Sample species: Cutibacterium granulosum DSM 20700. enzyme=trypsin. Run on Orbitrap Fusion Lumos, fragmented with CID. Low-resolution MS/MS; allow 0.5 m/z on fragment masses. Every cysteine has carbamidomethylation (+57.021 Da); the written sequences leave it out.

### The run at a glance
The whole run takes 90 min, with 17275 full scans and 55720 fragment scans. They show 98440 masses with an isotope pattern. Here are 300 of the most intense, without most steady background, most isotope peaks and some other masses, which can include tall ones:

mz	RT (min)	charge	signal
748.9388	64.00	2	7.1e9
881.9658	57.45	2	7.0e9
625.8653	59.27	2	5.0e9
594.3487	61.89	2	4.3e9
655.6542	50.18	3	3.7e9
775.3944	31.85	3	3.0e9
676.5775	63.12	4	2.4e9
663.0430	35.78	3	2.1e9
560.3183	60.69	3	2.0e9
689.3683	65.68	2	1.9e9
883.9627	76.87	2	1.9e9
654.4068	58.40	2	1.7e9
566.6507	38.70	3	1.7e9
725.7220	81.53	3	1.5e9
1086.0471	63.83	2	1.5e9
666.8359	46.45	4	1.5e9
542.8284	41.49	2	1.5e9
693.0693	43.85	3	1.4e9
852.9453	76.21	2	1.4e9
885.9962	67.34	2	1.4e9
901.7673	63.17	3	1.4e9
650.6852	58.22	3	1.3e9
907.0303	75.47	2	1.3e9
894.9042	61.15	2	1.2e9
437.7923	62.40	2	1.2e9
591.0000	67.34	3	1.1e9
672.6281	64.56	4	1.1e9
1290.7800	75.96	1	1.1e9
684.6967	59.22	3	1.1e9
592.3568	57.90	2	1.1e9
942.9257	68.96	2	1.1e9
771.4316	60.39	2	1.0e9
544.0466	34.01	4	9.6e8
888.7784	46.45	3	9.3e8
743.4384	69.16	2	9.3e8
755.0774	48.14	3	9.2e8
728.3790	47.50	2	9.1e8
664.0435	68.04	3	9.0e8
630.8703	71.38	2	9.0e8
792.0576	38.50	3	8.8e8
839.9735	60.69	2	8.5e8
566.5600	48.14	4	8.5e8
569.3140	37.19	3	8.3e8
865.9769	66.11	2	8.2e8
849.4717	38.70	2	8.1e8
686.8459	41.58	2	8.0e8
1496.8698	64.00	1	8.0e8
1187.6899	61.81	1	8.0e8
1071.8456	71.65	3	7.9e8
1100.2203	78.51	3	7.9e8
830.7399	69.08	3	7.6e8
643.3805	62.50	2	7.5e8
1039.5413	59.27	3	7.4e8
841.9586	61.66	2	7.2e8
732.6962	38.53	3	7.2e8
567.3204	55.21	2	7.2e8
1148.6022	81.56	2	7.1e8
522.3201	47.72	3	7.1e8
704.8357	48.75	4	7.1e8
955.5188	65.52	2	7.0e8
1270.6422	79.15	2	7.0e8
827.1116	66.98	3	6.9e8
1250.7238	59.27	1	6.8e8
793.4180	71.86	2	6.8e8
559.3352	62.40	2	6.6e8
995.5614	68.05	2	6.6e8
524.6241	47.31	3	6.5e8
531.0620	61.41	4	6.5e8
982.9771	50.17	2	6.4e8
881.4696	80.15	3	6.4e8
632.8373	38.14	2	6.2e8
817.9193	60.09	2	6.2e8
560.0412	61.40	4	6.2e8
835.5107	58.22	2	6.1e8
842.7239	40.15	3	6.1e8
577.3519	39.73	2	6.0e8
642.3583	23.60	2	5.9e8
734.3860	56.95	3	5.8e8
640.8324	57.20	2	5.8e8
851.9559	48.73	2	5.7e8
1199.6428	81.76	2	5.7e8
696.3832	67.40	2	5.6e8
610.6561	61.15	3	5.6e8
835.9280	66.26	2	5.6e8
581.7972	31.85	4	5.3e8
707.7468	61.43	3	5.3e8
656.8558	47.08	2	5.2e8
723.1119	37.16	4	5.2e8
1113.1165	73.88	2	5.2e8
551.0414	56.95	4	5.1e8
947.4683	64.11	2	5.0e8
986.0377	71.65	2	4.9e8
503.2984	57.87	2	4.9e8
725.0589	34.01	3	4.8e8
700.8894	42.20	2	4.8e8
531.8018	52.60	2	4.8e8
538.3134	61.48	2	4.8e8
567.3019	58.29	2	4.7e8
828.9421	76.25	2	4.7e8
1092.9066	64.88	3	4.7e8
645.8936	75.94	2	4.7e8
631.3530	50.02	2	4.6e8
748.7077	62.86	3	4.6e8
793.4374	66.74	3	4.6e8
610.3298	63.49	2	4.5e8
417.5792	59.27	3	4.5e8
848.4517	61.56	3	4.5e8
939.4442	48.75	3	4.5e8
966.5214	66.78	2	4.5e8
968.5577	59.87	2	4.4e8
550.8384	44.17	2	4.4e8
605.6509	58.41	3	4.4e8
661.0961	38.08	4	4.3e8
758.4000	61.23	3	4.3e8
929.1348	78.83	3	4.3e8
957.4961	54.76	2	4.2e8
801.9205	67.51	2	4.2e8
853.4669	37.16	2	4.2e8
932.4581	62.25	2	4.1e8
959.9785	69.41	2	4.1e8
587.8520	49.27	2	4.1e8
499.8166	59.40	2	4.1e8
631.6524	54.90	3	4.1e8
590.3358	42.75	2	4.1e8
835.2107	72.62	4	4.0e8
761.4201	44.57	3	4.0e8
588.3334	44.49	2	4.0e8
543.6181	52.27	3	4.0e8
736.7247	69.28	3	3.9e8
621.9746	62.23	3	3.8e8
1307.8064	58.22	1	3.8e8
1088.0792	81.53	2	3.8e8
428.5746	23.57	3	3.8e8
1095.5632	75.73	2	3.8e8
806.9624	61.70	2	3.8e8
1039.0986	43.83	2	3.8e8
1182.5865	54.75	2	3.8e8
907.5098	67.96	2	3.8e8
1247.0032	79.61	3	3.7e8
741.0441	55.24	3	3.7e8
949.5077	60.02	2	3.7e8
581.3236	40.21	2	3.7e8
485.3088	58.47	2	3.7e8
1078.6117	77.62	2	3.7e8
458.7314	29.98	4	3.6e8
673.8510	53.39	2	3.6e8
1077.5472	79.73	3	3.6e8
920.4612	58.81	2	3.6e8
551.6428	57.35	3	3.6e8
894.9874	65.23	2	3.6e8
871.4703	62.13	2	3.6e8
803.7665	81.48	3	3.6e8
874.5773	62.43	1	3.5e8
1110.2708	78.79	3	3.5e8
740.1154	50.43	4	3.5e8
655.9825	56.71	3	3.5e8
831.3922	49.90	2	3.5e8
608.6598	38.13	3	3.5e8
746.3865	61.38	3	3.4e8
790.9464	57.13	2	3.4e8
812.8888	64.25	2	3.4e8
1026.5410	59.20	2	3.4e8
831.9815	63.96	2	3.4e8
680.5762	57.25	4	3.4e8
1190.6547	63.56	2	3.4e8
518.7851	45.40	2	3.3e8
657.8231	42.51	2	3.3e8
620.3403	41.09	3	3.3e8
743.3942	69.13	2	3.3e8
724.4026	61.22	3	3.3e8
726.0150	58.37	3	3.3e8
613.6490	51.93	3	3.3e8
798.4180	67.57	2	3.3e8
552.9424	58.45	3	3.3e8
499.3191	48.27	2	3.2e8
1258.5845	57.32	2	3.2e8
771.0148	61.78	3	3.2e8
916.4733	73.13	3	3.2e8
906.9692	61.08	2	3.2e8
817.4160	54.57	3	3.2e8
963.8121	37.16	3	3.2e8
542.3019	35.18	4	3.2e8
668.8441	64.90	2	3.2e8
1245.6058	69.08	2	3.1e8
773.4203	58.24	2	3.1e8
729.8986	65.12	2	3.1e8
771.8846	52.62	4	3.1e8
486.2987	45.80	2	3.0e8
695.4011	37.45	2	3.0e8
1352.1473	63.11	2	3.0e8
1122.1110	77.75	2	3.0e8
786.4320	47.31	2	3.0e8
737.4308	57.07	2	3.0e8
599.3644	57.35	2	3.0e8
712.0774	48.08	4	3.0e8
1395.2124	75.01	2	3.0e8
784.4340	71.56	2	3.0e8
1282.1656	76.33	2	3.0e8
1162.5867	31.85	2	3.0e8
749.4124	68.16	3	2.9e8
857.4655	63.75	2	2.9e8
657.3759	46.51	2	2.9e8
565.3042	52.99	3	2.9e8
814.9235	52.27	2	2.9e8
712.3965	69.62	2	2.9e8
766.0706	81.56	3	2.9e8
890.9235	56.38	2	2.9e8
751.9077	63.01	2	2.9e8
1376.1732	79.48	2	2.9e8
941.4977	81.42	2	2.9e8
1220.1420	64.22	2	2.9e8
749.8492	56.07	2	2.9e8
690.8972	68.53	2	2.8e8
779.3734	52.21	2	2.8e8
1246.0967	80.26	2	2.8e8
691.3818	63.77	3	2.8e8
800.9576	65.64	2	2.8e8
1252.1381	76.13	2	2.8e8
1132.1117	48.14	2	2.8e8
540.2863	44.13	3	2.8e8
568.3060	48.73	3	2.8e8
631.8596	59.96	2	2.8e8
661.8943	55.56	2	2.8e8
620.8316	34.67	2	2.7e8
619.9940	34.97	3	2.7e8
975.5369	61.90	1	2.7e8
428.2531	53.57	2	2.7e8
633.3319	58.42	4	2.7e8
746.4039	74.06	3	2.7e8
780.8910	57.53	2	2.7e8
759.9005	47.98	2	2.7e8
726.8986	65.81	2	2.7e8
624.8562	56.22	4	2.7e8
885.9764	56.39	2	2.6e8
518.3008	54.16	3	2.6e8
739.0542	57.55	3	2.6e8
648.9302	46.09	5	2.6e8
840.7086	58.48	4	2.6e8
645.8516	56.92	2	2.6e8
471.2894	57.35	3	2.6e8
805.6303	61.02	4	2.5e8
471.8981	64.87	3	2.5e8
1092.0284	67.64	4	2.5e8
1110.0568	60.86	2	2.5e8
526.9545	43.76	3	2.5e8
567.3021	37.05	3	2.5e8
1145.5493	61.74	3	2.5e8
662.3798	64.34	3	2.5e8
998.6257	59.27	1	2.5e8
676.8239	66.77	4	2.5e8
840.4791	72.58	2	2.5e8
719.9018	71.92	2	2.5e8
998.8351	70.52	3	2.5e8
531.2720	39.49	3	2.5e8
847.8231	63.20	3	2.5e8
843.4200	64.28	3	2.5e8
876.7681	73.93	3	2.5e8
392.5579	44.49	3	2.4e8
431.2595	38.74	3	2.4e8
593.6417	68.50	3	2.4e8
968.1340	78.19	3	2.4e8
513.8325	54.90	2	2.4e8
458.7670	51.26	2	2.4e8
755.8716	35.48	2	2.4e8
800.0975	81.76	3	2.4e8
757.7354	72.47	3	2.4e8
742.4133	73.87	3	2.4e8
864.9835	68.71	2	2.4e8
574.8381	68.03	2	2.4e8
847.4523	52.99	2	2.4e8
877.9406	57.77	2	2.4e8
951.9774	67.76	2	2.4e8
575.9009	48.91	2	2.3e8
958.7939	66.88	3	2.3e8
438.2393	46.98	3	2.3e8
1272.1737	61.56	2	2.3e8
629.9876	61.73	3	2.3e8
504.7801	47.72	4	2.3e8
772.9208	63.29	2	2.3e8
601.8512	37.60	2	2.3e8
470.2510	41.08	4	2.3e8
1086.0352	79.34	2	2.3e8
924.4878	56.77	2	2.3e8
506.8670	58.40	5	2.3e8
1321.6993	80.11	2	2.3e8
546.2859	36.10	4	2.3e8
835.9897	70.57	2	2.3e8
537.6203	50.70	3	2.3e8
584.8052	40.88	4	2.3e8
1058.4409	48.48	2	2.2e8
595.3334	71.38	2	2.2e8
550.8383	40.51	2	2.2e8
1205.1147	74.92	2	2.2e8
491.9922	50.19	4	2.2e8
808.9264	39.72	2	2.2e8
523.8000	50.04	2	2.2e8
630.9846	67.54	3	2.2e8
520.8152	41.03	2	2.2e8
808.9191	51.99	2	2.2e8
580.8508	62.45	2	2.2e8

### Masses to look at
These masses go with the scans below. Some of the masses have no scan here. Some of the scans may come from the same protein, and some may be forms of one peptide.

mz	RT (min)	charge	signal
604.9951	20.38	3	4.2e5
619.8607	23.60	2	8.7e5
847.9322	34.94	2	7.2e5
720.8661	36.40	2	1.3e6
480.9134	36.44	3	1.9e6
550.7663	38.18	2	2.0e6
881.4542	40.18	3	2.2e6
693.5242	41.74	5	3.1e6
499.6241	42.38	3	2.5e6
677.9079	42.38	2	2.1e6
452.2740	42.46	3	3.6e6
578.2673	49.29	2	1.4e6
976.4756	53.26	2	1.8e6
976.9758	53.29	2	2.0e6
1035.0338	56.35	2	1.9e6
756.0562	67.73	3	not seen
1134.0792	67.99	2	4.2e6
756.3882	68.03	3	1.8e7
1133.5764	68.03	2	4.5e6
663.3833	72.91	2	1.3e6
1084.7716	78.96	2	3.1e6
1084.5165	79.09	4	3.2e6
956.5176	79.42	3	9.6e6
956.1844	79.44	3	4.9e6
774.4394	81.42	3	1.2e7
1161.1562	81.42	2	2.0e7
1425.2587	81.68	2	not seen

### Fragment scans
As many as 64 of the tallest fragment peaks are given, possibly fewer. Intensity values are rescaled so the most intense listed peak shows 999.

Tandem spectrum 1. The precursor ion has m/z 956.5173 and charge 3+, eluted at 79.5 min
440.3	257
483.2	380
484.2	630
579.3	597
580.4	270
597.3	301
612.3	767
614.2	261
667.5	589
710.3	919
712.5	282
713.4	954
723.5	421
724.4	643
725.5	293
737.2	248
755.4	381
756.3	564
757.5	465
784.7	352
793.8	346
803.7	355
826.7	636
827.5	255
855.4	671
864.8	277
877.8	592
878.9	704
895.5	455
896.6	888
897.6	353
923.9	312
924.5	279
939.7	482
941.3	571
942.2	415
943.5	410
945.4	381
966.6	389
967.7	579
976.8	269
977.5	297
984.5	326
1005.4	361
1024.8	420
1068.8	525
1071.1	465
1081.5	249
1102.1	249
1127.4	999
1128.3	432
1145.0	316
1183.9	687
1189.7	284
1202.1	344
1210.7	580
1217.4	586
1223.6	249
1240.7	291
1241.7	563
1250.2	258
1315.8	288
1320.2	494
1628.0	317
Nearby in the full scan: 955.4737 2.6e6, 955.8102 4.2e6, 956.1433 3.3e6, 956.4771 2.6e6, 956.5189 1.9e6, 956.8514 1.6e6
Best hit: QVSADLLDLSAVAADASHYLLTPGALVR with an M+1 precursor
Reliability: high
From: D-lactate dehydrogenase (cytochrome) (L860_02020, A0A9X5LV01)
Peaks accounted for:
- 440.3: y4-H2O
- 612.3: y6
- 614.2: b6
- 713.4: y7
- 826.7: y8
- 827.5: y8+i
- 877.8: y17^2
- 939.7: y9
- 1127.4: y22^2
- 1183.9: y23^2
- 1240.7: b25^2
- 1320.2: y26^2
- 1628.0: b17

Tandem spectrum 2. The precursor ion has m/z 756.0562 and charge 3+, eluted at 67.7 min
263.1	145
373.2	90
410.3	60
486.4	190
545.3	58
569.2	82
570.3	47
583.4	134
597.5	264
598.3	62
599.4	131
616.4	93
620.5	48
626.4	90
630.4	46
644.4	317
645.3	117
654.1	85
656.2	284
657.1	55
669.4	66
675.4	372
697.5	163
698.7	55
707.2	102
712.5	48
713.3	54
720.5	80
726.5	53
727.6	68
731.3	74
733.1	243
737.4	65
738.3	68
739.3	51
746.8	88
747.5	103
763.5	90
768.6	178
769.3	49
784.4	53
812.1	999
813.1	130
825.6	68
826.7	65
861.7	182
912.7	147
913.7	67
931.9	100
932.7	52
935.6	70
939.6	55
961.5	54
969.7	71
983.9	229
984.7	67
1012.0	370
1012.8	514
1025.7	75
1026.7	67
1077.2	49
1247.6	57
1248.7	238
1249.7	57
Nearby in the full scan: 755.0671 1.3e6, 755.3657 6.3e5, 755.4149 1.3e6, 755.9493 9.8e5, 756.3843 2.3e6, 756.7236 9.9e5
Best hit: GWGPFVSAASLGMDAVHPIPTR
Reliability: very high
From: D-lactate dehydrogenase (cytochrome) (L860_02020, A0A9X5LV01)
Peaks accounted for:
- 373.2: y3
- 410.3: y7^2
- 486.4: y4
- 545.3: b5
- 583.4: y5
- 597.5: y11^2
- 616.4: a6
- 626.4: b6-H2O
- 644.4: b6
- 645.3: b6+i
- 654.1: y12^2
- 656.2: y19^3
- 675.4: y20^3
- 697.5: y13^2
- 713.3: b7-H2O
- 720.5: y6
- 731.3: b7
- 733.1: y14^2
- 768.6: y15^2
- 784.4: b8-H2O
- 812.1: y16^2
- 861.7: y17^2
- 983.9: y19^2
- 1012.0: y20^2

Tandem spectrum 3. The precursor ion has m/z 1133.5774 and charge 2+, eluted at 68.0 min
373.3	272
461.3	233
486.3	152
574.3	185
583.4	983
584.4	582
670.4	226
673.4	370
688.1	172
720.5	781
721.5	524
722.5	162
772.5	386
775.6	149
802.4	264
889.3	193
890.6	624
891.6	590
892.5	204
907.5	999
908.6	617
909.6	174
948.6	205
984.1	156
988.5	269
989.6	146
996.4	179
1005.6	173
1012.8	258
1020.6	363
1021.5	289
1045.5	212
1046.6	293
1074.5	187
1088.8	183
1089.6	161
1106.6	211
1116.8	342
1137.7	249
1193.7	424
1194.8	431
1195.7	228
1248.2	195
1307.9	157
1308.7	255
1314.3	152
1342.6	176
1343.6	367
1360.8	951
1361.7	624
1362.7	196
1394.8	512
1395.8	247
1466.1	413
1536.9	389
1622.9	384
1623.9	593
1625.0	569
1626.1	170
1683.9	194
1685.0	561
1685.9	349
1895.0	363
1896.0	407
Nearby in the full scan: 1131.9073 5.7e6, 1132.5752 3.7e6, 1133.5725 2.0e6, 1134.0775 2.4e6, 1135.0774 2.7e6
Same neutral mass as scan 2, at another charge and at about the same time. The peaks in common include scan 2's y3, y4, y5 and y6.
Best hit: GWGPFVSAASLGMDAVHPIPTR
Reliability: very high
From: D-lactate dehydrogenase (cytochrome) (L860_02020, A0A9X5LV01)
Peaks accounted for:
- 373.3: y3
- 486.3: y4
- 583.4: y5
- 720.5: y6
- 802.4: b8
- 890.6: y8
- 988.5: y9-NH3
- 989.6: y9-NH3+i
- 1005.6: y9
- 1046.6: b21^2
- 1193.7: y11
- 1622.9: y16
- 1683.9: b17

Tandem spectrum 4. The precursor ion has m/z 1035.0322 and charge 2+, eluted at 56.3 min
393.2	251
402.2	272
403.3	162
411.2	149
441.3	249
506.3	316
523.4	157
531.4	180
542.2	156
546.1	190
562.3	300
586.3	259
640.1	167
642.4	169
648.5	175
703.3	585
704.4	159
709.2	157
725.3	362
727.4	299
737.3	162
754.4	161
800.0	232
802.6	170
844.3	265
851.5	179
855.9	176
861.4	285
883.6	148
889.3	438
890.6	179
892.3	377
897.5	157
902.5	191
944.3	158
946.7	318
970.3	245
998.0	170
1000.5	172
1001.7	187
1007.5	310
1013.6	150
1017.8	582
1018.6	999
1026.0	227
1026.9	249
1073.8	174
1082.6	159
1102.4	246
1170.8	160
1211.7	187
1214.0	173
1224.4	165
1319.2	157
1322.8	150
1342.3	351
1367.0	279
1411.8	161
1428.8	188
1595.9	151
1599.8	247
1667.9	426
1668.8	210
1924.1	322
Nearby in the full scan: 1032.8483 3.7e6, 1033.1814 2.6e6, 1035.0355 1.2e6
Best hit: LRAEGNSPAWQGVWDIAAK
Reliability: very low
From: D-lactate dehydrogenase (cytochrome) (L860_02020, A0A9X5LV01), if the peptide is right
Peaks accounted for:
- 402.2: y4
- 703.3: y6
- 704.4: y6+i
- 1026.0: precursor-H2O^2
- 1082.6: b10
- 1411.8: y13-NH3
- 1428.8: y13
- 1599.8: y15
- 1667.9: b15
- 1668.8: b15+i

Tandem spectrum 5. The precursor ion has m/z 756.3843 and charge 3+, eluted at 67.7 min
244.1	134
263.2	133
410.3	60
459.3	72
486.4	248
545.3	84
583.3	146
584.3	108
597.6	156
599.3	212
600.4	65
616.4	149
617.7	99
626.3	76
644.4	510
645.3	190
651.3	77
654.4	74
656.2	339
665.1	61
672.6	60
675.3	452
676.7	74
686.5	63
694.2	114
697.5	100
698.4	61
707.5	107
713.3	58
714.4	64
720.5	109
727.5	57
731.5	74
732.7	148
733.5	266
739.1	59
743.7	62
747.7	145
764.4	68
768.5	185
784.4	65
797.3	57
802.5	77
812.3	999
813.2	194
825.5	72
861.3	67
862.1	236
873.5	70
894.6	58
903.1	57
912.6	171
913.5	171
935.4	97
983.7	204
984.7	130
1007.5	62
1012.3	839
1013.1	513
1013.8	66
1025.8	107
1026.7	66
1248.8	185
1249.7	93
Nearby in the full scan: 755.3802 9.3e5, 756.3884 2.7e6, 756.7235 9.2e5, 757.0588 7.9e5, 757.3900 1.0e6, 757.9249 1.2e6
Best hit: GWGPFVSAASLGMDAVHPIPTR with an M+1 precursor
Reliability: very high
From: D-lactate dehydrogenase (cytochrome) (L860_02020, A0A9X5LV01)
Peaks accounted for:
- 244.1: b2
- 410.3: y7^2
- 486.4: y4
- 545.3: b5
- 583.3: y5
- 597.6: y11^2
- 616.4: a6
- 626.3: b6-H2O
- 644.4: b6
- 645.3: b6+i
- 656.2: y19^3
- 675.3: y20^3
- 697.5: y13^2
- 713.3: b7-H2O
- 720.5: y6
- 731.5: b7
- 732.7: y14^2
- 768.5: y15^2
- 784.4: b8-H2O
- 812.3: y16^2
- 861.3: y17^2
- 935.4: y18^2
- 983.7: y19^2
- 1012.3: y20^2

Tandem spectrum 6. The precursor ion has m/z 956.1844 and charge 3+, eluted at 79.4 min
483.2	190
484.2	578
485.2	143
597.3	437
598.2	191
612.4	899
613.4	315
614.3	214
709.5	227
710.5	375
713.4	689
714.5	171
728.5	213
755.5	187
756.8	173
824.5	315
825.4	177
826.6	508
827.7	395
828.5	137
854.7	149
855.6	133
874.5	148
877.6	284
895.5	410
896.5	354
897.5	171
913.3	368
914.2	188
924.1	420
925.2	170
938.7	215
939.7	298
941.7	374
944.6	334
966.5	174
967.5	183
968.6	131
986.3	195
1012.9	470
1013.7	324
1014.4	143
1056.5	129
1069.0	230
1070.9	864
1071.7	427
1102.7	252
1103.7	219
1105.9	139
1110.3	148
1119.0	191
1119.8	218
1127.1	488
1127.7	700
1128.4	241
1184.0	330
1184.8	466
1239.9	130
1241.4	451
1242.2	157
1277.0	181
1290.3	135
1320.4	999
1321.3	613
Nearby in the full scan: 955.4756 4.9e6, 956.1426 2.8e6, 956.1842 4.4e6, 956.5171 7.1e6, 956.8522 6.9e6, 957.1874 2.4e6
Best hit: QVSADLLDLSAVAADASHYLLTPGALVR
Reliability: very high
From: D-lactate dehydrogenase (cytochrome) (L860_02020, A0A9X5LV01)
Peaks accounted for:
- 483.2: b5-H2O
- 612.4: y6
- 613.4: y6+i
- 709.5: b7-H2O
- 713.4: y7
- 714.5: y7+i
- 756.8: y14^2
- 824.5: b8-H2O
- 826.6: y8
- 877.6: y17^2
- 913.3: y18^2
- 939.7: y9
- 1012.9: y20^2
- 1070.9: y21^2
- 1102.7: y10
- 1103.7: y10+i
- 1127.1: y22^2
- 1128.4: b22^2
- 1184.0: y23^2
- 1239.9: y11
- 1241.4: y24^2
- 1277.0: y25^2
- 1320.4: y26^2

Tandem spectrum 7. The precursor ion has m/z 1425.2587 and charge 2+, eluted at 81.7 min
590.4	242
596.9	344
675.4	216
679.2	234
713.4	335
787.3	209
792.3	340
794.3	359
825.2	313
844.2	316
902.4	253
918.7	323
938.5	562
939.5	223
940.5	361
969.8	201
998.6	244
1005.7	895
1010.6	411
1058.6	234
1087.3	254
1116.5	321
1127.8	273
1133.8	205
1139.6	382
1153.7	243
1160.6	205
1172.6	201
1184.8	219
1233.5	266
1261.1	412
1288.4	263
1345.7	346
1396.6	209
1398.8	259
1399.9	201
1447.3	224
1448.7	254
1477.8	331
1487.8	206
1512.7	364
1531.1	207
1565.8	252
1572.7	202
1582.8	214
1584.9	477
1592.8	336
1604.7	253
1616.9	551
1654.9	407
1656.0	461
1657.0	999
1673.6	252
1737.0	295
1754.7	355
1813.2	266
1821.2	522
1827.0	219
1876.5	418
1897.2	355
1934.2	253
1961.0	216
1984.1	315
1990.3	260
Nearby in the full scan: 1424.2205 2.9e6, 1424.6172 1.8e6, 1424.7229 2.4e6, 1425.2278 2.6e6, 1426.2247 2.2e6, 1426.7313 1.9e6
Best hit: (-17.03)-QVSADLLDLSAVAADASHYLLTPGALVR
Reliability: high
From: D-lactate dehydrogenase (cytochrome) (L860_02020, A0A9X5LV01)
Peaks accounted for:
- 713.4: y7
- 792.3: y15^2
- 938.5: b9
- 939.5: y9
- 1512.7: y14
- 1565.8: y15-H2O
- 1592.8: b17-H2O
- 1654.9: y16
- 1656.0: y16+i

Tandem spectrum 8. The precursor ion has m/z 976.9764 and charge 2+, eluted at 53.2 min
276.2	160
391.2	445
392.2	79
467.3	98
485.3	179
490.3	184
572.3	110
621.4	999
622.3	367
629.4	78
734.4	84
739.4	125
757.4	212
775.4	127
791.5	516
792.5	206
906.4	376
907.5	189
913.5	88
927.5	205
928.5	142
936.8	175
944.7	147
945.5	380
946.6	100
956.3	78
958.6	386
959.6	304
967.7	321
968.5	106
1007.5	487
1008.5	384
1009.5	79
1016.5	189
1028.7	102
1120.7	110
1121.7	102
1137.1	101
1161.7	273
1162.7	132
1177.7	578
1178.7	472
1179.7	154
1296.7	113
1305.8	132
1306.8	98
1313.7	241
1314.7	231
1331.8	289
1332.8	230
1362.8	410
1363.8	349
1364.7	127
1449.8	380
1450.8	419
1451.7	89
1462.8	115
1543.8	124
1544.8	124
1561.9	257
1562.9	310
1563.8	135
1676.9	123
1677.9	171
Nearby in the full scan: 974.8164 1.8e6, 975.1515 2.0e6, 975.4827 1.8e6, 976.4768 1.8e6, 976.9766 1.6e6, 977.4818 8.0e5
Best hit: SGGTSLSGQGLTDGIMVDTR with an M+1 precursor
Reliability: very high
From: D-lactate dehydrogenase (cytochrome) (L860_02020, A0A9X5LV01)
Peaks accounted for:
- 276.2: y2
- 391.2: y3
- 392.2: y3+i
- 485.3: b6-H2O
- 490.3: y4
- 572.3: b7-H2O
- 621.4: y5
- 622.3: y5+i
- 629.4: b8-H2O
- 734.4: y6
- 757.4: b9-H2O
- 775.4: b9
- 791.5: y7
- 792.5: y7+i
- 906.4: y8
- 907.5: y8+i
- 927.5: b11-H2O
- 928.5: b11-H2O+i
- 945.5: b11
- 946.6: b11+i
- 967.7: precursor-H2O^2
- 1007.5: y9
- 1008.5: y9+i
- 1028.7: b12-H2O
- 1120.7: y10
- 1161.7: b13
- 1162.7: b13+i
- 1177.7: y11
- 1178.7: y11+i
- 1305.8: y12
- 1306.8: y12+i
- 1313.7: b15-H2O
- 1331.8: b15
- 1332.8: b15+i
- 1362.8: y13
- 1363.8: y13+i
- 1449.8: y14
- 1450.8: y14+i
- 1462.8: b16
- 1543.8: b17-H2O
- 1561.9: b17
- 1562.9: y15
- 1563.8: y15+i
- 1676.9: b18

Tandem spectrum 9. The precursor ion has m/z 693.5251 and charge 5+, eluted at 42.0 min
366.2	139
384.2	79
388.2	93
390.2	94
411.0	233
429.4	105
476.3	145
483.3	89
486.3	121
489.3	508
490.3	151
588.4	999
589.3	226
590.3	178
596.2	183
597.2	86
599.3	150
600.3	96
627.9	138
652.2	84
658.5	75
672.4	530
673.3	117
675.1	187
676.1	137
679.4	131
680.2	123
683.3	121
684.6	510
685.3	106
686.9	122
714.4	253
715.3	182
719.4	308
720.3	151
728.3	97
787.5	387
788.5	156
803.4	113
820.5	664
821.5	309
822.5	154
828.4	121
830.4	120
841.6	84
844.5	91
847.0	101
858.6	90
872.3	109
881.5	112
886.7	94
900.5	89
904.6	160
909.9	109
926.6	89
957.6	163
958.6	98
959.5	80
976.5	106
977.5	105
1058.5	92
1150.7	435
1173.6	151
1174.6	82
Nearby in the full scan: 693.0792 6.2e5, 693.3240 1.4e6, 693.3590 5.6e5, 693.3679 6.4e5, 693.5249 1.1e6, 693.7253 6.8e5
Best hit: no peptide assigned

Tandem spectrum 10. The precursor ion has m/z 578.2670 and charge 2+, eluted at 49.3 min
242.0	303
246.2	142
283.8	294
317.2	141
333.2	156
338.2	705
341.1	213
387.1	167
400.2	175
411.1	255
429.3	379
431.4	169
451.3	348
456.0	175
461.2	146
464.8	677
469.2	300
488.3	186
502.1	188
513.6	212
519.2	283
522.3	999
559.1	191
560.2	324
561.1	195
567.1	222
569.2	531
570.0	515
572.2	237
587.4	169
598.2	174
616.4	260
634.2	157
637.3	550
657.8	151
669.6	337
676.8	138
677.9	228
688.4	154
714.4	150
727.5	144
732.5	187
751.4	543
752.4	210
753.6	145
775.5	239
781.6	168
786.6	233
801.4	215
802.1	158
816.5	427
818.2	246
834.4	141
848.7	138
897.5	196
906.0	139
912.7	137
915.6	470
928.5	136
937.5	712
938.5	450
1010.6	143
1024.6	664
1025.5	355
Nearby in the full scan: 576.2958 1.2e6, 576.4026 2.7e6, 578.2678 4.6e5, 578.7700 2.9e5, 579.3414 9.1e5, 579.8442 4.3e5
Best hit: MSWNDALYR
Reliability: very high
From: D-lactate dehydrogenase (cytochrome) (L860_02020, A0A9X5LV01)
Peaks accounted for:
- 338.2: y2
- 387.1: b3-H2O
- 451.3: y3
- 469.2: y7^2
- 502.1: b4-NH3
- 519.2: b4
- 522.3: y4
- 569.2: precursor-H2O^2
- 634.2: b5
- 637.3: y5
- 751.4: y6
- 752.4: y6+i
- 801.4: b7-NH3
- 937.5: y7
- 938.5: y7+i
- 1024.6: y8
- 1025.5: y8+i

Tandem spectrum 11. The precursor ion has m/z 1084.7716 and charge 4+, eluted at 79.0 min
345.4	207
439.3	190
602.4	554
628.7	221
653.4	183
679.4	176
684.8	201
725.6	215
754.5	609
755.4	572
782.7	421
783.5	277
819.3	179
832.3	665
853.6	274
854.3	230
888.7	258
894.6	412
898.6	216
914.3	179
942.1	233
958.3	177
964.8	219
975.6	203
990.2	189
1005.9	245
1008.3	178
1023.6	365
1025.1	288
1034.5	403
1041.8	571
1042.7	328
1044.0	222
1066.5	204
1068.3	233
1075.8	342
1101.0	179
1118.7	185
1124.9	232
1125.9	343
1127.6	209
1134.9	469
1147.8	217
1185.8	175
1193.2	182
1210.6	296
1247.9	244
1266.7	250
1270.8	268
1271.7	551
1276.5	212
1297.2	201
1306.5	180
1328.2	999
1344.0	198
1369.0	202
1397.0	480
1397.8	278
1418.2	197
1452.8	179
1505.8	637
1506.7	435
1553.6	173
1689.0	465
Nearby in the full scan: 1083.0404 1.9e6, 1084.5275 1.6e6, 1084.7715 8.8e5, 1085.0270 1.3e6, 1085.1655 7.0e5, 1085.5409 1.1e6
Best hit: VVDIMQ(+0.98)EATHGGELTVISDAVSCSEGFVHELEYEGVTGIR with an M+1 precursor
Reliability: moderate
Runners-up: VVDIMQEATHGGELTVISDAVSCSEGFVHELEYEGVTGIR with an M+2 precursor (very low)
Deamidation and a 13C precursor both add about 1 Da.
From: D-lactate dehydrogenase (cytochrome) (L860_02020, A0A9X5LV01)
Peaks accounted for (best match):
- 345.4: y3
- 602.4: y6
- 684.8: b13^2
- 853.6: y15^2
- 894.6: y8
- 990.2: y27^3 or b19-H2O^2
- 1023.6: y9
- 1034.5: b20^2
- 1041.8: y18^2
- 1118.7: y10-H2O or b22-H2O^2
- 1127.6: b22^2
- 1134.9: y20^2

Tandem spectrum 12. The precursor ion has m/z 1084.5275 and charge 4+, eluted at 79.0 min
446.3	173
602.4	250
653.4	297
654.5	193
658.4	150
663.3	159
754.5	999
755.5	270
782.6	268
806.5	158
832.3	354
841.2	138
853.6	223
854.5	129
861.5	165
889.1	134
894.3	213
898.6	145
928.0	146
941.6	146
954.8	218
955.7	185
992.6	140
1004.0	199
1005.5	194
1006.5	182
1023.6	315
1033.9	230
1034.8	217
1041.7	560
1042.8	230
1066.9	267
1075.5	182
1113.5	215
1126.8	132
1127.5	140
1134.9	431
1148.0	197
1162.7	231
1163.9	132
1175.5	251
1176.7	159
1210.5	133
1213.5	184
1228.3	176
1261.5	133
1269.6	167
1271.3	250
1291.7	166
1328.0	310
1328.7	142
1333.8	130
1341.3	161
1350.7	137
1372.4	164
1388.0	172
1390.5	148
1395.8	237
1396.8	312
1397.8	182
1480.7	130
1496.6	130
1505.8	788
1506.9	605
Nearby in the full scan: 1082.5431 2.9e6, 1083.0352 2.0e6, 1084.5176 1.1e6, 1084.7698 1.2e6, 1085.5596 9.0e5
Best hit: VVDIMQEATHGGELTVISDAVSCSEGFVHELEYEGVTGIR with an M+1 precursor
Reliability: high
From: D-lactate dehydrogenase (cytochrome) (L860_02020, A0A9X5LV01)
Peaks accounted for:
- 446.3: y4
- 602.4: y6
- 841.2: b16^2
- 853.6: y15^2
- 894.3: y8
- 1005.5: y9-H2O
- 1023.6: y9
- 1041.7: y18^2
- 1127.5: b22^2
- 1134.9: y20^2
- 1271.3: y23^2
- 1328.0: y24^2
- 1341.3: y37^3
- 1480.7: b14

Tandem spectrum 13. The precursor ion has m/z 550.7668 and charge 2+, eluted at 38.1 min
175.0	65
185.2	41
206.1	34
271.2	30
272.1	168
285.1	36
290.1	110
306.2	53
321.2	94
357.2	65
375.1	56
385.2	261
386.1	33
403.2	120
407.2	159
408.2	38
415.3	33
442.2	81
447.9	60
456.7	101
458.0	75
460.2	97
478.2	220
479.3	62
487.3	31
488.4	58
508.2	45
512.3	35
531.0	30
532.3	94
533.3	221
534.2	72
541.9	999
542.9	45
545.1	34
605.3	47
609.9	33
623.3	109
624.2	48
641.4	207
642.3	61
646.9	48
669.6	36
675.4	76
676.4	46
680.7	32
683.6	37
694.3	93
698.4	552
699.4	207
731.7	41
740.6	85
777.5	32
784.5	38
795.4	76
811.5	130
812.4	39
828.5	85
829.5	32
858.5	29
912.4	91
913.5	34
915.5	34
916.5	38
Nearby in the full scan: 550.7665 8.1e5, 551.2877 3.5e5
Best hit: GMTIGYATMR
Reliability: very high
From: D-lactate dehydrogenase (cytochrome) (L860_02020, A0A9X5LV01)
Peaks accounted for:
- 272.1: b3-H2O
- 290.1: b3
- 306.2: y2
- 321.2: y5^2
- 385.2: b4-H2O
- 386.1: b4-H2O+i
- 403.2: b4
- 407.2: y3
- 408.2: y3+i
- 442.2: b5-H2O
- 456.7: y8^2
- 460.2: b5
- 478.2: y4
- 479.3: y4+i
- 541.9: precursor-H2O^2
- 605.3: b6-H2O
- 623.3: b6
- 624.2: b6+i
- 641.4: y5
- 642.3: y5+i
- 694.3: b7
- 698.4: y6
- 699.4: y6+i
- 777.5: b8-H2O
- 795.4: b8
- 811.5: y7
- 812.4: y7+i
- 912.4: y8
- 913.5: y8+i

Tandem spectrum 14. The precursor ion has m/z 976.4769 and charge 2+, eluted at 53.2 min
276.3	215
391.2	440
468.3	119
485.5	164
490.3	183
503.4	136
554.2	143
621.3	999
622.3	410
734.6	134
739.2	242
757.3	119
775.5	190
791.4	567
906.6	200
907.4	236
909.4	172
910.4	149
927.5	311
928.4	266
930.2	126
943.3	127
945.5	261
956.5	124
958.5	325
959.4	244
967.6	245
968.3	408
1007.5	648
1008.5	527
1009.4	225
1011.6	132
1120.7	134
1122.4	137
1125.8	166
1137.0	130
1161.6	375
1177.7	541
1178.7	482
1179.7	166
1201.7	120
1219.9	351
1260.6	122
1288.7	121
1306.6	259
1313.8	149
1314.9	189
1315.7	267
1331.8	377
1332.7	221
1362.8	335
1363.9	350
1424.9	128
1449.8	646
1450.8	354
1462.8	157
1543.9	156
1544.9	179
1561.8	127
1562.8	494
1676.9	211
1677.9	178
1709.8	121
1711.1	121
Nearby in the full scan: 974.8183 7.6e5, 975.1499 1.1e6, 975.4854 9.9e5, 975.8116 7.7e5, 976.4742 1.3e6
Best hit: SGGTSLSGQGLTDGIMVDTR
Reliability: very high
From: D-lactate dehydrogenase (cytochrome) (L860_02020, A0A9X5LV01)
Peaks accounted for:
- 276.3: y2
- 391.2: y3
- 490.3: y4
- 503.4: b6
- 621.3: y5
- 622.3: y5+i
- 734.6: y6
- 757.3: b9-H2O
- 775.5: b9
- 791.4: y7
- 906.6: y8
- 927.5: b11-H2O
- 945.5: b11
- 967.6: precursor-H2O^2
- 968.3: precursor-NH3^2
- 1007.5: y9
- 1008.5: y9+i
- 1120.7: y10
- 1161.6: b13
- 1177.7: y11
- 1178.7: y11+i
- 1288.7: y12-NH3
- 1313.8: b15-H2O
- 1331.8: b15
- 1332.7: b15+i
- 1362.8: y13
- 1363.9: y13+i
- 1449.8: y14
- 1450.8: y14+i
- 1462.8: b16
- 1543.9: b17-H2O
- 1544.9: y15-H2O or b17-NH3
- 1561.8: b17
- 1562.8: y15
- 1676.9: b18
- 1677.9: b18+i

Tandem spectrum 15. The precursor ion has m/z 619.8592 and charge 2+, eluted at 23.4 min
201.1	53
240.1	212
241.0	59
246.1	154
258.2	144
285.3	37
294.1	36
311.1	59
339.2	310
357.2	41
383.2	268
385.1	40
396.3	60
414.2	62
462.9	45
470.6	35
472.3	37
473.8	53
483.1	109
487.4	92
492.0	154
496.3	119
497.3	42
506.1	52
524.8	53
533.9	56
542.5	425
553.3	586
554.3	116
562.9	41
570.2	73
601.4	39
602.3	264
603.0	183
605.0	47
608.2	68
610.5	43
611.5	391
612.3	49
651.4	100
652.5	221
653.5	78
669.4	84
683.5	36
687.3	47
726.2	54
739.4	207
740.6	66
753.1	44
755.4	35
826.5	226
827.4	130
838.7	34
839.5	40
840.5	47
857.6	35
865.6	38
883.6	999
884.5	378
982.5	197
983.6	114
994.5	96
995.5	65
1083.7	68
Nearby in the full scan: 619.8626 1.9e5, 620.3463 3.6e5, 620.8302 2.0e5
Best hit: unassigned

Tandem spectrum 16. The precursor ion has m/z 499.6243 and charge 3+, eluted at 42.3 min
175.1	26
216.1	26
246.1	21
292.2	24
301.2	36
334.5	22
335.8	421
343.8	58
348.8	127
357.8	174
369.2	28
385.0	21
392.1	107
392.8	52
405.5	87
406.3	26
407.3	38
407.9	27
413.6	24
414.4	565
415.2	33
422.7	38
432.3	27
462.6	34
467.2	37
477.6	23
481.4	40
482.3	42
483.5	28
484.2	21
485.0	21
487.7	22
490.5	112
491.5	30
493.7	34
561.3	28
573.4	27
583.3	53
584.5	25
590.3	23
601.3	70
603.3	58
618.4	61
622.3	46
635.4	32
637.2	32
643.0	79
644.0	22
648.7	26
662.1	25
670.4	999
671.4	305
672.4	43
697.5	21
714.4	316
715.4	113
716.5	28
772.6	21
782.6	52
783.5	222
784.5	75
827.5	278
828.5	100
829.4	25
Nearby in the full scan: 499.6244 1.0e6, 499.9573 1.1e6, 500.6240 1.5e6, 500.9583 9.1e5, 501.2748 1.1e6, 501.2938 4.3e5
Best hit: RTQQSILPDGLIR
Reliability: high
From: D-lactate dehydrogenase (cytochrome) (L860_02020, A0A9X5LV01)
Peaks accounted for:
- 175.1: y1
- 335.8: y6^2
- 348.8: b6-H2O^2
- 357.8: b6^2
- 369.2: b3-NH3
- 392.1: y7^2
- 405.5: b7-H2O^2
- 414.4: b7^2
- 573.4: y5
- 583.3: b5-H2O
- 584.5: b5-H2O+i
- 601.3: b5
- 670.4: y6
- 671.4: y6+i
- 714.4: b6
- 715.4: b6+i
- 783.5: y7
- 784.5: y7+i
- 827.5: b7
- 828.5: b7+i

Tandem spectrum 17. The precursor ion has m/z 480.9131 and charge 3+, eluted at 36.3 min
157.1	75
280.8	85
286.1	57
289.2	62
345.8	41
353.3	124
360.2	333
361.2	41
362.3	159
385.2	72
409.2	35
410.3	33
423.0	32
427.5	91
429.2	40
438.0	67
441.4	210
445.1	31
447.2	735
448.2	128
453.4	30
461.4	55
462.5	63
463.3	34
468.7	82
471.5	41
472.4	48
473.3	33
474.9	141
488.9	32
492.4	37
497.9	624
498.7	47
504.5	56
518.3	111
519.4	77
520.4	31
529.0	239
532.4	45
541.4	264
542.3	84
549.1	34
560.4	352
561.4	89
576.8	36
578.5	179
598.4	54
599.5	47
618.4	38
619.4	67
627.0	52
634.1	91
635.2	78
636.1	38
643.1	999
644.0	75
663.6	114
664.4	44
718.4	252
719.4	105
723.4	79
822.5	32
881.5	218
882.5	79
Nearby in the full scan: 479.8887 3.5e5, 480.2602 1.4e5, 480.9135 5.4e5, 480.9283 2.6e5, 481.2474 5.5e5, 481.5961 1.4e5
Best hit: AREFDVYLSANR
Reliability: very high
From: D-lactate dehydrogenase (cytochrome) (L860_02020, A0A9X5LV01)
Peaks accounted for:
- 280.8: y5^2
- 289.2: y2
- 353.3: y6-H2O^2
- 360.2: y3
- 361.2: y3+i
- 362.3: y6^2
- 441.4: b7^2
- 447.2: y4
- 448.2: y4+i
- 474.9: precursor-H2O^3
- 497.9: b8^2
- 541.4: b9^2
- 560.4: y5
- 561.4: y5+i
- 576.8: b10^2
- 619.4: b5
- 634.1: b11^2
- 718.4: b6
- 719.4: b6+i
- 723.4: y6
- 822.5: y7
- 881.5: b7
- 882.5: b7+i

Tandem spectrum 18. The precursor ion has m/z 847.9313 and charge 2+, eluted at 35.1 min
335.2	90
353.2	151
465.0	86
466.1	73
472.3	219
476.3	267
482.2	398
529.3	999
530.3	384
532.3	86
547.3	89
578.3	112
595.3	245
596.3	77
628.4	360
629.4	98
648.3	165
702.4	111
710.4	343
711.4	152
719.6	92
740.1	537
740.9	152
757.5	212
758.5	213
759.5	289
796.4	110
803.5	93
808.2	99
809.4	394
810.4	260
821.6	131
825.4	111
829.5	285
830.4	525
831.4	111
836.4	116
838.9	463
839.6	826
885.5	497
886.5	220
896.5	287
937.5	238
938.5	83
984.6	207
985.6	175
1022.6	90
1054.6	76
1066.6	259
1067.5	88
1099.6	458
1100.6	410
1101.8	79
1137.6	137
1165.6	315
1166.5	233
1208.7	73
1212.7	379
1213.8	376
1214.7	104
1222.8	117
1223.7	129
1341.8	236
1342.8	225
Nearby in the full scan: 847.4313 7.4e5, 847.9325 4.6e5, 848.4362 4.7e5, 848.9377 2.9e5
Best hit: none found

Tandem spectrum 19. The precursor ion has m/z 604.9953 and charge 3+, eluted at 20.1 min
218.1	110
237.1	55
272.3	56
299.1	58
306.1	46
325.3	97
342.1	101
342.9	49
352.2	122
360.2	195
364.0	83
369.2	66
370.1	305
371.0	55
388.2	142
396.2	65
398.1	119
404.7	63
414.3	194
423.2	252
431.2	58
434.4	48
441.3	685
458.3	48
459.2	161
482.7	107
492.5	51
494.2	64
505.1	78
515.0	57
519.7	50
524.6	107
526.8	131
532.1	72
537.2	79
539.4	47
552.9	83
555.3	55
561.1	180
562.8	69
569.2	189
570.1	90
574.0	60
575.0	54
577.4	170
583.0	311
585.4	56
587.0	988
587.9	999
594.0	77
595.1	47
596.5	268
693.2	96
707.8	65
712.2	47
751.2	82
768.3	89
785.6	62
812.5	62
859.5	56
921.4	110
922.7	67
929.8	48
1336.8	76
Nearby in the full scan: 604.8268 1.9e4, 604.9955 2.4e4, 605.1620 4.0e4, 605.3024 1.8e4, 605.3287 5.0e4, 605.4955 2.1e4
Best hit: no reliable match

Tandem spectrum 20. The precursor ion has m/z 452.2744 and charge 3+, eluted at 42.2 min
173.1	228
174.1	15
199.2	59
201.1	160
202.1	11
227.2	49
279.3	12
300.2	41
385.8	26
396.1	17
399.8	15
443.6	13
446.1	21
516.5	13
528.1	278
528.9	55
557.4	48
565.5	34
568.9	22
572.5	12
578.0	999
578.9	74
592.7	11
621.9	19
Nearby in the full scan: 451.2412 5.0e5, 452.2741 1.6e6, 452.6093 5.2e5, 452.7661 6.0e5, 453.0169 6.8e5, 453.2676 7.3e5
Best hit: SIVGADRVPLLSK
Reliability: high
From: D-lactate dehydrogenase (cytochrome) (L860_02020, A0A9X5LV01)
Peaks accounted for:
- 173.1: a2
- 201.1: b2
- 300.2: b3
- 385.8: y11^3
- 528.1: y10^2
- 557.4: y5
- 568.9: y11-H2O^2
- 578.0: y11^2

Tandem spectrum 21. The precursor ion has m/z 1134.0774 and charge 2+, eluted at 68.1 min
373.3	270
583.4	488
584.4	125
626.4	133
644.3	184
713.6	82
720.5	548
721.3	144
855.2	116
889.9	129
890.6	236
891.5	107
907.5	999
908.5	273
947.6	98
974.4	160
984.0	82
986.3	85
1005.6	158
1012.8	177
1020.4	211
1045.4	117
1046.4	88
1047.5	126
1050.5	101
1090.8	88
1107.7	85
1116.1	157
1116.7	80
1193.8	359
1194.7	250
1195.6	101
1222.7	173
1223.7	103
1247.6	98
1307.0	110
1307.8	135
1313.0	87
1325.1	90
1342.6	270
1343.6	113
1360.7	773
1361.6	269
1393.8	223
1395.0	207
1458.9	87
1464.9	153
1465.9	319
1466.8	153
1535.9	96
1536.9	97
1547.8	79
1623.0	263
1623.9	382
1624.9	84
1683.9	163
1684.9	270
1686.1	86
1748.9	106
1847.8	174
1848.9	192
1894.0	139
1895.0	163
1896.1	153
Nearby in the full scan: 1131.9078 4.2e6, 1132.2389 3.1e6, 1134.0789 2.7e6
Best hit: GWGPFVSAASLGMDAVHPIPTR with an M+1 precursor
Reliability: very high
From: D-lactate dehydrogenase (cytochrome) (L860_02020, A0A9X5LV01)
Peaks accounted for:
- 373.3: y3
- 583.4: y5
- 584.4: y5+i
- 626.4: b6-H2O
- 644.3: b6
- 720.5: y6
- 721.3: y6+i
- 890.6: y8
- 891.5: y8+i
- 947.6: b19^2
- 1005.6: y9
- 1193.8: y11
- 1194.7: y11+i
- 1393.8: y13
- 1395.0: y13+i
- 1464.9: y14
- 1535.9: y15
- 1536.9: y15+i
- 1623.0: y16
- 1683.9: b17
- 1894.0: b19
- 1895.0: b19+i

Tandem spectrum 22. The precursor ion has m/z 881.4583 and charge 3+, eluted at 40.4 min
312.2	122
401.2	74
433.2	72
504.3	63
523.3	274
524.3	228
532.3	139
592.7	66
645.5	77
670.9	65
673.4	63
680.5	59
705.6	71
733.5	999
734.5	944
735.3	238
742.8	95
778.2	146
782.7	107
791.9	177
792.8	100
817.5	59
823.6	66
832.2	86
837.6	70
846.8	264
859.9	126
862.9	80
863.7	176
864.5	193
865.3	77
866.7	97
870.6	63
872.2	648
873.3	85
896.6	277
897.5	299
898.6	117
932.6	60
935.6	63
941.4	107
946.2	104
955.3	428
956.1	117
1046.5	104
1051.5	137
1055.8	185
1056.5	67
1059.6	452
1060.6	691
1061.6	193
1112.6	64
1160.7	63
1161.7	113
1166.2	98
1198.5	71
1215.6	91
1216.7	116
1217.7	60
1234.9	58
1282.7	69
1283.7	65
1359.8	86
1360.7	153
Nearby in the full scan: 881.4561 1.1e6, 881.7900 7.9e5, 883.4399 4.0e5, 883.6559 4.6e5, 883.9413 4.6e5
Best hit: no reliable match

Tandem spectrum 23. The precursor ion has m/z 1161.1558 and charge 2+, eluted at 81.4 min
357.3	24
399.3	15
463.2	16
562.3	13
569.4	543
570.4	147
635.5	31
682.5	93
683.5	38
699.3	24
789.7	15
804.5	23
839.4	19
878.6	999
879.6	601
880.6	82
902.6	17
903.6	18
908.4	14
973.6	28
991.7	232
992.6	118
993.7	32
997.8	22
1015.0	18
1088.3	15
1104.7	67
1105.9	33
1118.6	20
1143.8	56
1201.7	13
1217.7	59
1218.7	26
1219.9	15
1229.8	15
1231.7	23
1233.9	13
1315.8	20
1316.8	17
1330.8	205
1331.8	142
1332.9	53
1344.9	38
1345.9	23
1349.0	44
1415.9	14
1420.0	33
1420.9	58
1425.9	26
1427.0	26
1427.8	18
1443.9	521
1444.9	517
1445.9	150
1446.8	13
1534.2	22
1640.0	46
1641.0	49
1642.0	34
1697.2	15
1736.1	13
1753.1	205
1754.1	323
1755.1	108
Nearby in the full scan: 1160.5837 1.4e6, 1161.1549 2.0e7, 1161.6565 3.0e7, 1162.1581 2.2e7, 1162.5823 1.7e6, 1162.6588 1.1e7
Best hit: IVDAVQYIADELLPVLPDLPK
Reliability: very high
From: D-lactate dehydrogenase (cytochrome) (L860_02020, A0A9X5LV01)
Peaks accounted for:
- 357.3: y3
- 399.3: b4
- 569.4: y5
- 570.4: y5+i
- 682.5: y6
- 683.5: y6+i
- 878.6: y8
- 879.6: y8+i
- 902.6: b8
- 973.6: b9
- 991.7: y9
- 992.6: y9+i
- 997.8: y18^2
- 1217.7: b11
- 1218.7: b11+i
- 1330.8: b12
- 1349.0: y12
- 1420.0: y13
- 1425.9: b13-H2O
- 1427.0: b13-H2O+i
- 1443.9: b13
- 1444.9: b13+i
- 1640.0: b15
- 1641.0: b15+i
- 1736.1: b16-NH3
- 1753.1: b16

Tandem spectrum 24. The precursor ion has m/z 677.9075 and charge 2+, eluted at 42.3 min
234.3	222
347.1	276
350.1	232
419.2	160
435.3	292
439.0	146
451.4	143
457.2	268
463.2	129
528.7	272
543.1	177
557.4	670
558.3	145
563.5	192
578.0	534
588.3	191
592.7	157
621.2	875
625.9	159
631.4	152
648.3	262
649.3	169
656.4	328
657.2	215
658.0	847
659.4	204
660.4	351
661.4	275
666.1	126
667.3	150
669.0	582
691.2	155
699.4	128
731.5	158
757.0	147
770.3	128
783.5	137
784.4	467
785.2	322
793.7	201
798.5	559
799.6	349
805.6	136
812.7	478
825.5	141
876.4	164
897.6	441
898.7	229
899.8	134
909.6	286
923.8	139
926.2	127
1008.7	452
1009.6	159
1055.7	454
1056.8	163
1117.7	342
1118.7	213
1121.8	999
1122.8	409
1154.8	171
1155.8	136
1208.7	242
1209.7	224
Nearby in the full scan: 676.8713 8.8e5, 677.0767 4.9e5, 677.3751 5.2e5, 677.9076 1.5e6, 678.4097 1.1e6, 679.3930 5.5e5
Best hit: SIVGADRVPLLSK
Reliability: very high
From: D-lactate dehydrogenase (cytochrome) (L860_02020, A0A9X5LV01)
Peaks accounted for:
- 234.3: y2
- 347.1: y3
- 528.7: y10^2
- 557.4: y5
- 558.3: y5+i
- 578.0: y11^2
- 656.4: y6
- 669.0: precursor-H2O^2
- 699.4: b7
- 798.5: b8
- 799.6: b8+i
- 812.7: y7
- 909.6: y8-H2O
- 1008.7: b10
- 1009.6: b10+i
- 1055.7: y10
- 1056.8: y10+i
- 1121.8: b11
- 1122.8: b11+i
- 1154.8: y11
- 1155.8: y11+i
- 1208.7: b12
- 1209.7: b12+i

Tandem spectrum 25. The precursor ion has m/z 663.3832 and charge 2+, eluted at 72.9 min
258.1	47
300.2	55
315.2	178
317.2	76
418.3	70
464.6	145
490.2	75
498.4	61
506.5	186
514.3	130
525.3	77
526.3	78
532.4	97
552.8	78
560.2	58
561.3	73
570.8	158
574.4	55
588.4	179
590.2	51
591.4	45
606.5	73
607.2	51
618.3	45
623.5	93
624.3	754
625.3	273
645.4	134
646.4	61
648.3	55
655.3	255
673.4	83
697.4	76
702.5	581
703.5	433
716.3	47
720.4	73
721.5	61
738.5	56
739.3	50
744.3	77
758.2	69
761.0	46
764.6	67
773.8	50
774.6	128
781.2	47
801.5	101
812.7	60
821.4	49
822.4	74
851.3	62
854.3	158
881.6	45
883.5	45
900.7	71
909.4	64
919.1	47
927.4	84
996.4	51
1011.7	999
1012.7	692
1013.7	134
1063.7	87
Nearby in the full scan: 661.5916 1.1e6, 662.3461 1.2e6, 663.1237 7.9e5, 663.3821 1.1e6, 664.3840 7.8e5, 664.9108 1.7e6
Best hit: DAQPLVPLGLFR
Reliability: high
From: Drug:H+ antiporter-2 (H641_05305, U1EYN8)
Peaks accounted for:
- 315.2: b3
- 418.3: y3-NH3
- 506.5: y9^2
- 525.3: b5
- 588.4: y5-NH3
- 607.2: b6-NH3
- 624.3: b6
- 625.3: b6+i
- 702.5: y6
- 721.5: b7
- 801.5: y7
- 1011.7: y9
- 1012.7: y9+i

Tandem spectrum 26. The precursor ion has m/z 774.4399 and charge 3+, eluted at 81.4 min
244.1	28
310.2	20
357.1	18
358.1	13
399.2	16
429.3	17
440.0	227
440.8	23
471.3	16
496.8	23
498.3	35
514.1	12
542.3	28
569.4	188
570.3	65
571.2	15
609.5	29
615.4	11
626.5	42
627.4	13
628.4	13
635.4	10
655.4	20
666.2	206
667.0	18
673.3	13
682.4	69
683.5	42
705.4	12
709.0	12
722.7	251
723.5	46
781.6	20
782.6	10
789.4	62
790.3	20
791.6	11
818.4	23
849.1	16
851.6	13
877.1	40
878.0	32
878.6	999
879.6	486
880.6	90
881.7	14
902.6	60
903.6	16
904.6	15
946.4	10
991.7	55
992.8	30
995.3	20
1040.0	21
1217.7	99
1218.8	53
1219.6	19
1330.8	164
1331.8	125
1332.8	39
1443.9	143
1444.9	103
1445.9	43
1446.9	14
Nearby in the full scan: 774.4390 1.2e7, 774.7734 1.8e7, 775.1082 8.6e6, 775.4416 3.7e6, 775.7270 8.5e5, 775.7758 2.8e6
Same neutral mass as scan 23, at another charge and at about the same time. Recurring here: that scan's b8, b11, b12, b13, y5, y6, y8 and y9.
Best hit: IVDAVQYIADELLPVLPDLPK
Reliability: very high
From: D-lactate dehydrogenase (cytochrome) (L860_02020, A0A9X5LV01)
Peaks accounted for:
- 244.1: y2
- 310.2: b3-H2O
- 440.0: y8^2
- 498.3: b5
- 569.4: y5
- 570.3: y5+i
- 626.5: b6
- 627.4: b6+i
- 666.2: b12^2 or y12-H2O^2
- 682.4: y6
- 722.7: b13^2
- 789.4: b7
- 790.3: b7+i
- 877.1: b16^2
- 878.6: y8
- 879.6: y8+i
- 902.6: b8
- 903.6: b8+i
- 991.7: y9
- 992.8: y9+i
- 1217.7: b11
- 1218.8: b11+i
- 1330.8: b12
- 1331.8: b12+i
- 1443.9: b13
- 1444.9: b13+i

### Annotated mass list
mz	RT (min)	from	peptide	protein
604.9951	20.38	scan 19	unknown	-
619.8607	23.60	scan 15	unknown	-
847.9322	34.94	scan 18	unknown	-
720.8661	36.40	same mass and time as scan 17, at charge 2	AREFDVYLSANR	D-lactate dehydrogenase (cytochrome) (A0A9X5LV01)
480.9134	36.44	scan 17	AREFDVYLSANR	D-lactate dehydrogenase (cytochrome) (A0A9X5LV01)
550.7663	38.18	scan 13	GMTIGYATMR	D-lactate dehydrogenase (cytochrome) (A0A9X5LV01)
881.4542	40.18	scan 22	unknown	-
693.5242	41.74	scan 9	unknown	-
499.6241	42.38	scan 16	RTQQSILPDGLIR	D-lactate dehydrogenase (cytochrome) (A0A9X5LV01)
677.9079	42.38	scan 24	SIVGADRVPLLSK	D-lactate dehydrogenase (cytochrome) (A0A9X5LV01)
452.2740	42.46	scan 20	SIVGADRVPLLSK	D-lactate dehydrogenase (cytochrome) (A0A9X5LV01)
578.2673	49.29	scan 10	MSWNDALYR	D-lactate dehydrogenase (cytochrome) (A0A9X5LV01)
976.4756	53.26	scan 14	SGGTSLSGQGLTDGIMVDTR	D-lactate dehydrogenase (cytochrome) (A0A9X5LV01)
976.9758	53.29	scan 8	SGGTSLSGQGLTDGIMVDTR with an M+1 precursor	D-lactate dehydrogenase (cytochrome) (A0A9X5LV01)
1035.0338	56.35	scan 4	LRAEGNSPAWQGVWDIAAK (only a guess)	D-lactate dehydrogenase (cytochrome) (A0A9X5LV01), if the peptide is right
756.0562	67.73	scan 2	GWGPFVSAASLGMDAVHPIPTR	D-lactate dehydrogenase (cytochrome) (A0A9X5LV01)
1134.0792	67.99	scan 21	GWGPFVSAASLGMDAVHPIPTR with an M+1 precursor	D-lactate dehydrogenase (cytochrome) (A0A9X5LV01)
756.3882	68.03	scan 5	GWGPFVSAASLGMDAVHPIPTR with an M+1 precursor	D-lactate dehydrogenase (cytochrome) (A0A9X5LV01)
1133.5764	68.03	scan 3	GWGPFVSAASLGMDAVHPIPTR	D-lactate dehydrogenase (cytochrome) (A0A9X5LV01)
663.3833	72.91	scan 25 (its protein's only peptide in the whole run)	DAQPLVPLGLFR	Drug:H+ antiporter-2 (U1EYN8) (rests on one peptide)
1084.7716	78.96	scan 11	VVDIMQ(+0.98)EATHGGELTVISDAVSCSEGFVHELEYEGVTGIR with an M+1 precursor (uncertain)	D-lactate dehydrogenase (cytochrome) (A0A9X5LV01)
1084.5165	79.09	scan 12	VVDIMQEATHGGELTVISDAVSCSEGFVHELEYEGVTGIR with an M+1 precursor	D-lactate dehydrogenase (cytochrome) (A0A9X5LV01)
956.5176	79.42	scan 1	QVSADLLDLSAVAADASHYLLTPGALVR with an M+1 precursor	D-lactate dehydrogenase (cytochrome) (A0A9X5LV01)
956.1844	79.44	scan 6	QVSADLLDLSAVAADASHYLLTPGALVR	D-lactate dehydrogenase (cytochrome) (A0A9X5LV01)
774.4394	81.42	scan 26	IVDAVQYIADELLPVLPDLPK	D-lactate dehydrogenase (cytochrome) (A0A9X5LV01)
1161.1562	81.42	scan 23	IVDAVQYIADELLPVLPDLPK	D-lactate dehydrogenase (cytochrome) (A0A9X5LV01)
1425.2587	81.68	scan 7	(-17.03)-QVSADLLDLSAVAADASHYLLTPGALVR	D-lactate dehydrogenase (cytochrome) (A0A9X5LV01)

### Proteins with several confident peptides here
- Scans 1, 2, 3, 5, 6, 7, 8, 10, 11, 12, 13, 14, 16, 17, 20, 21, 23, 24 and 26: 10 peptides of D-lactate dehydrogenase (cytochrome) (L860_02020, A0A9X5LV01). These scans cover residues 3-15, 25-52, 77-96, 643-664, 675-687, 765-774, 777-837, 852-860 and 905-916 of its 947 residues. Scan 4 may belong here too.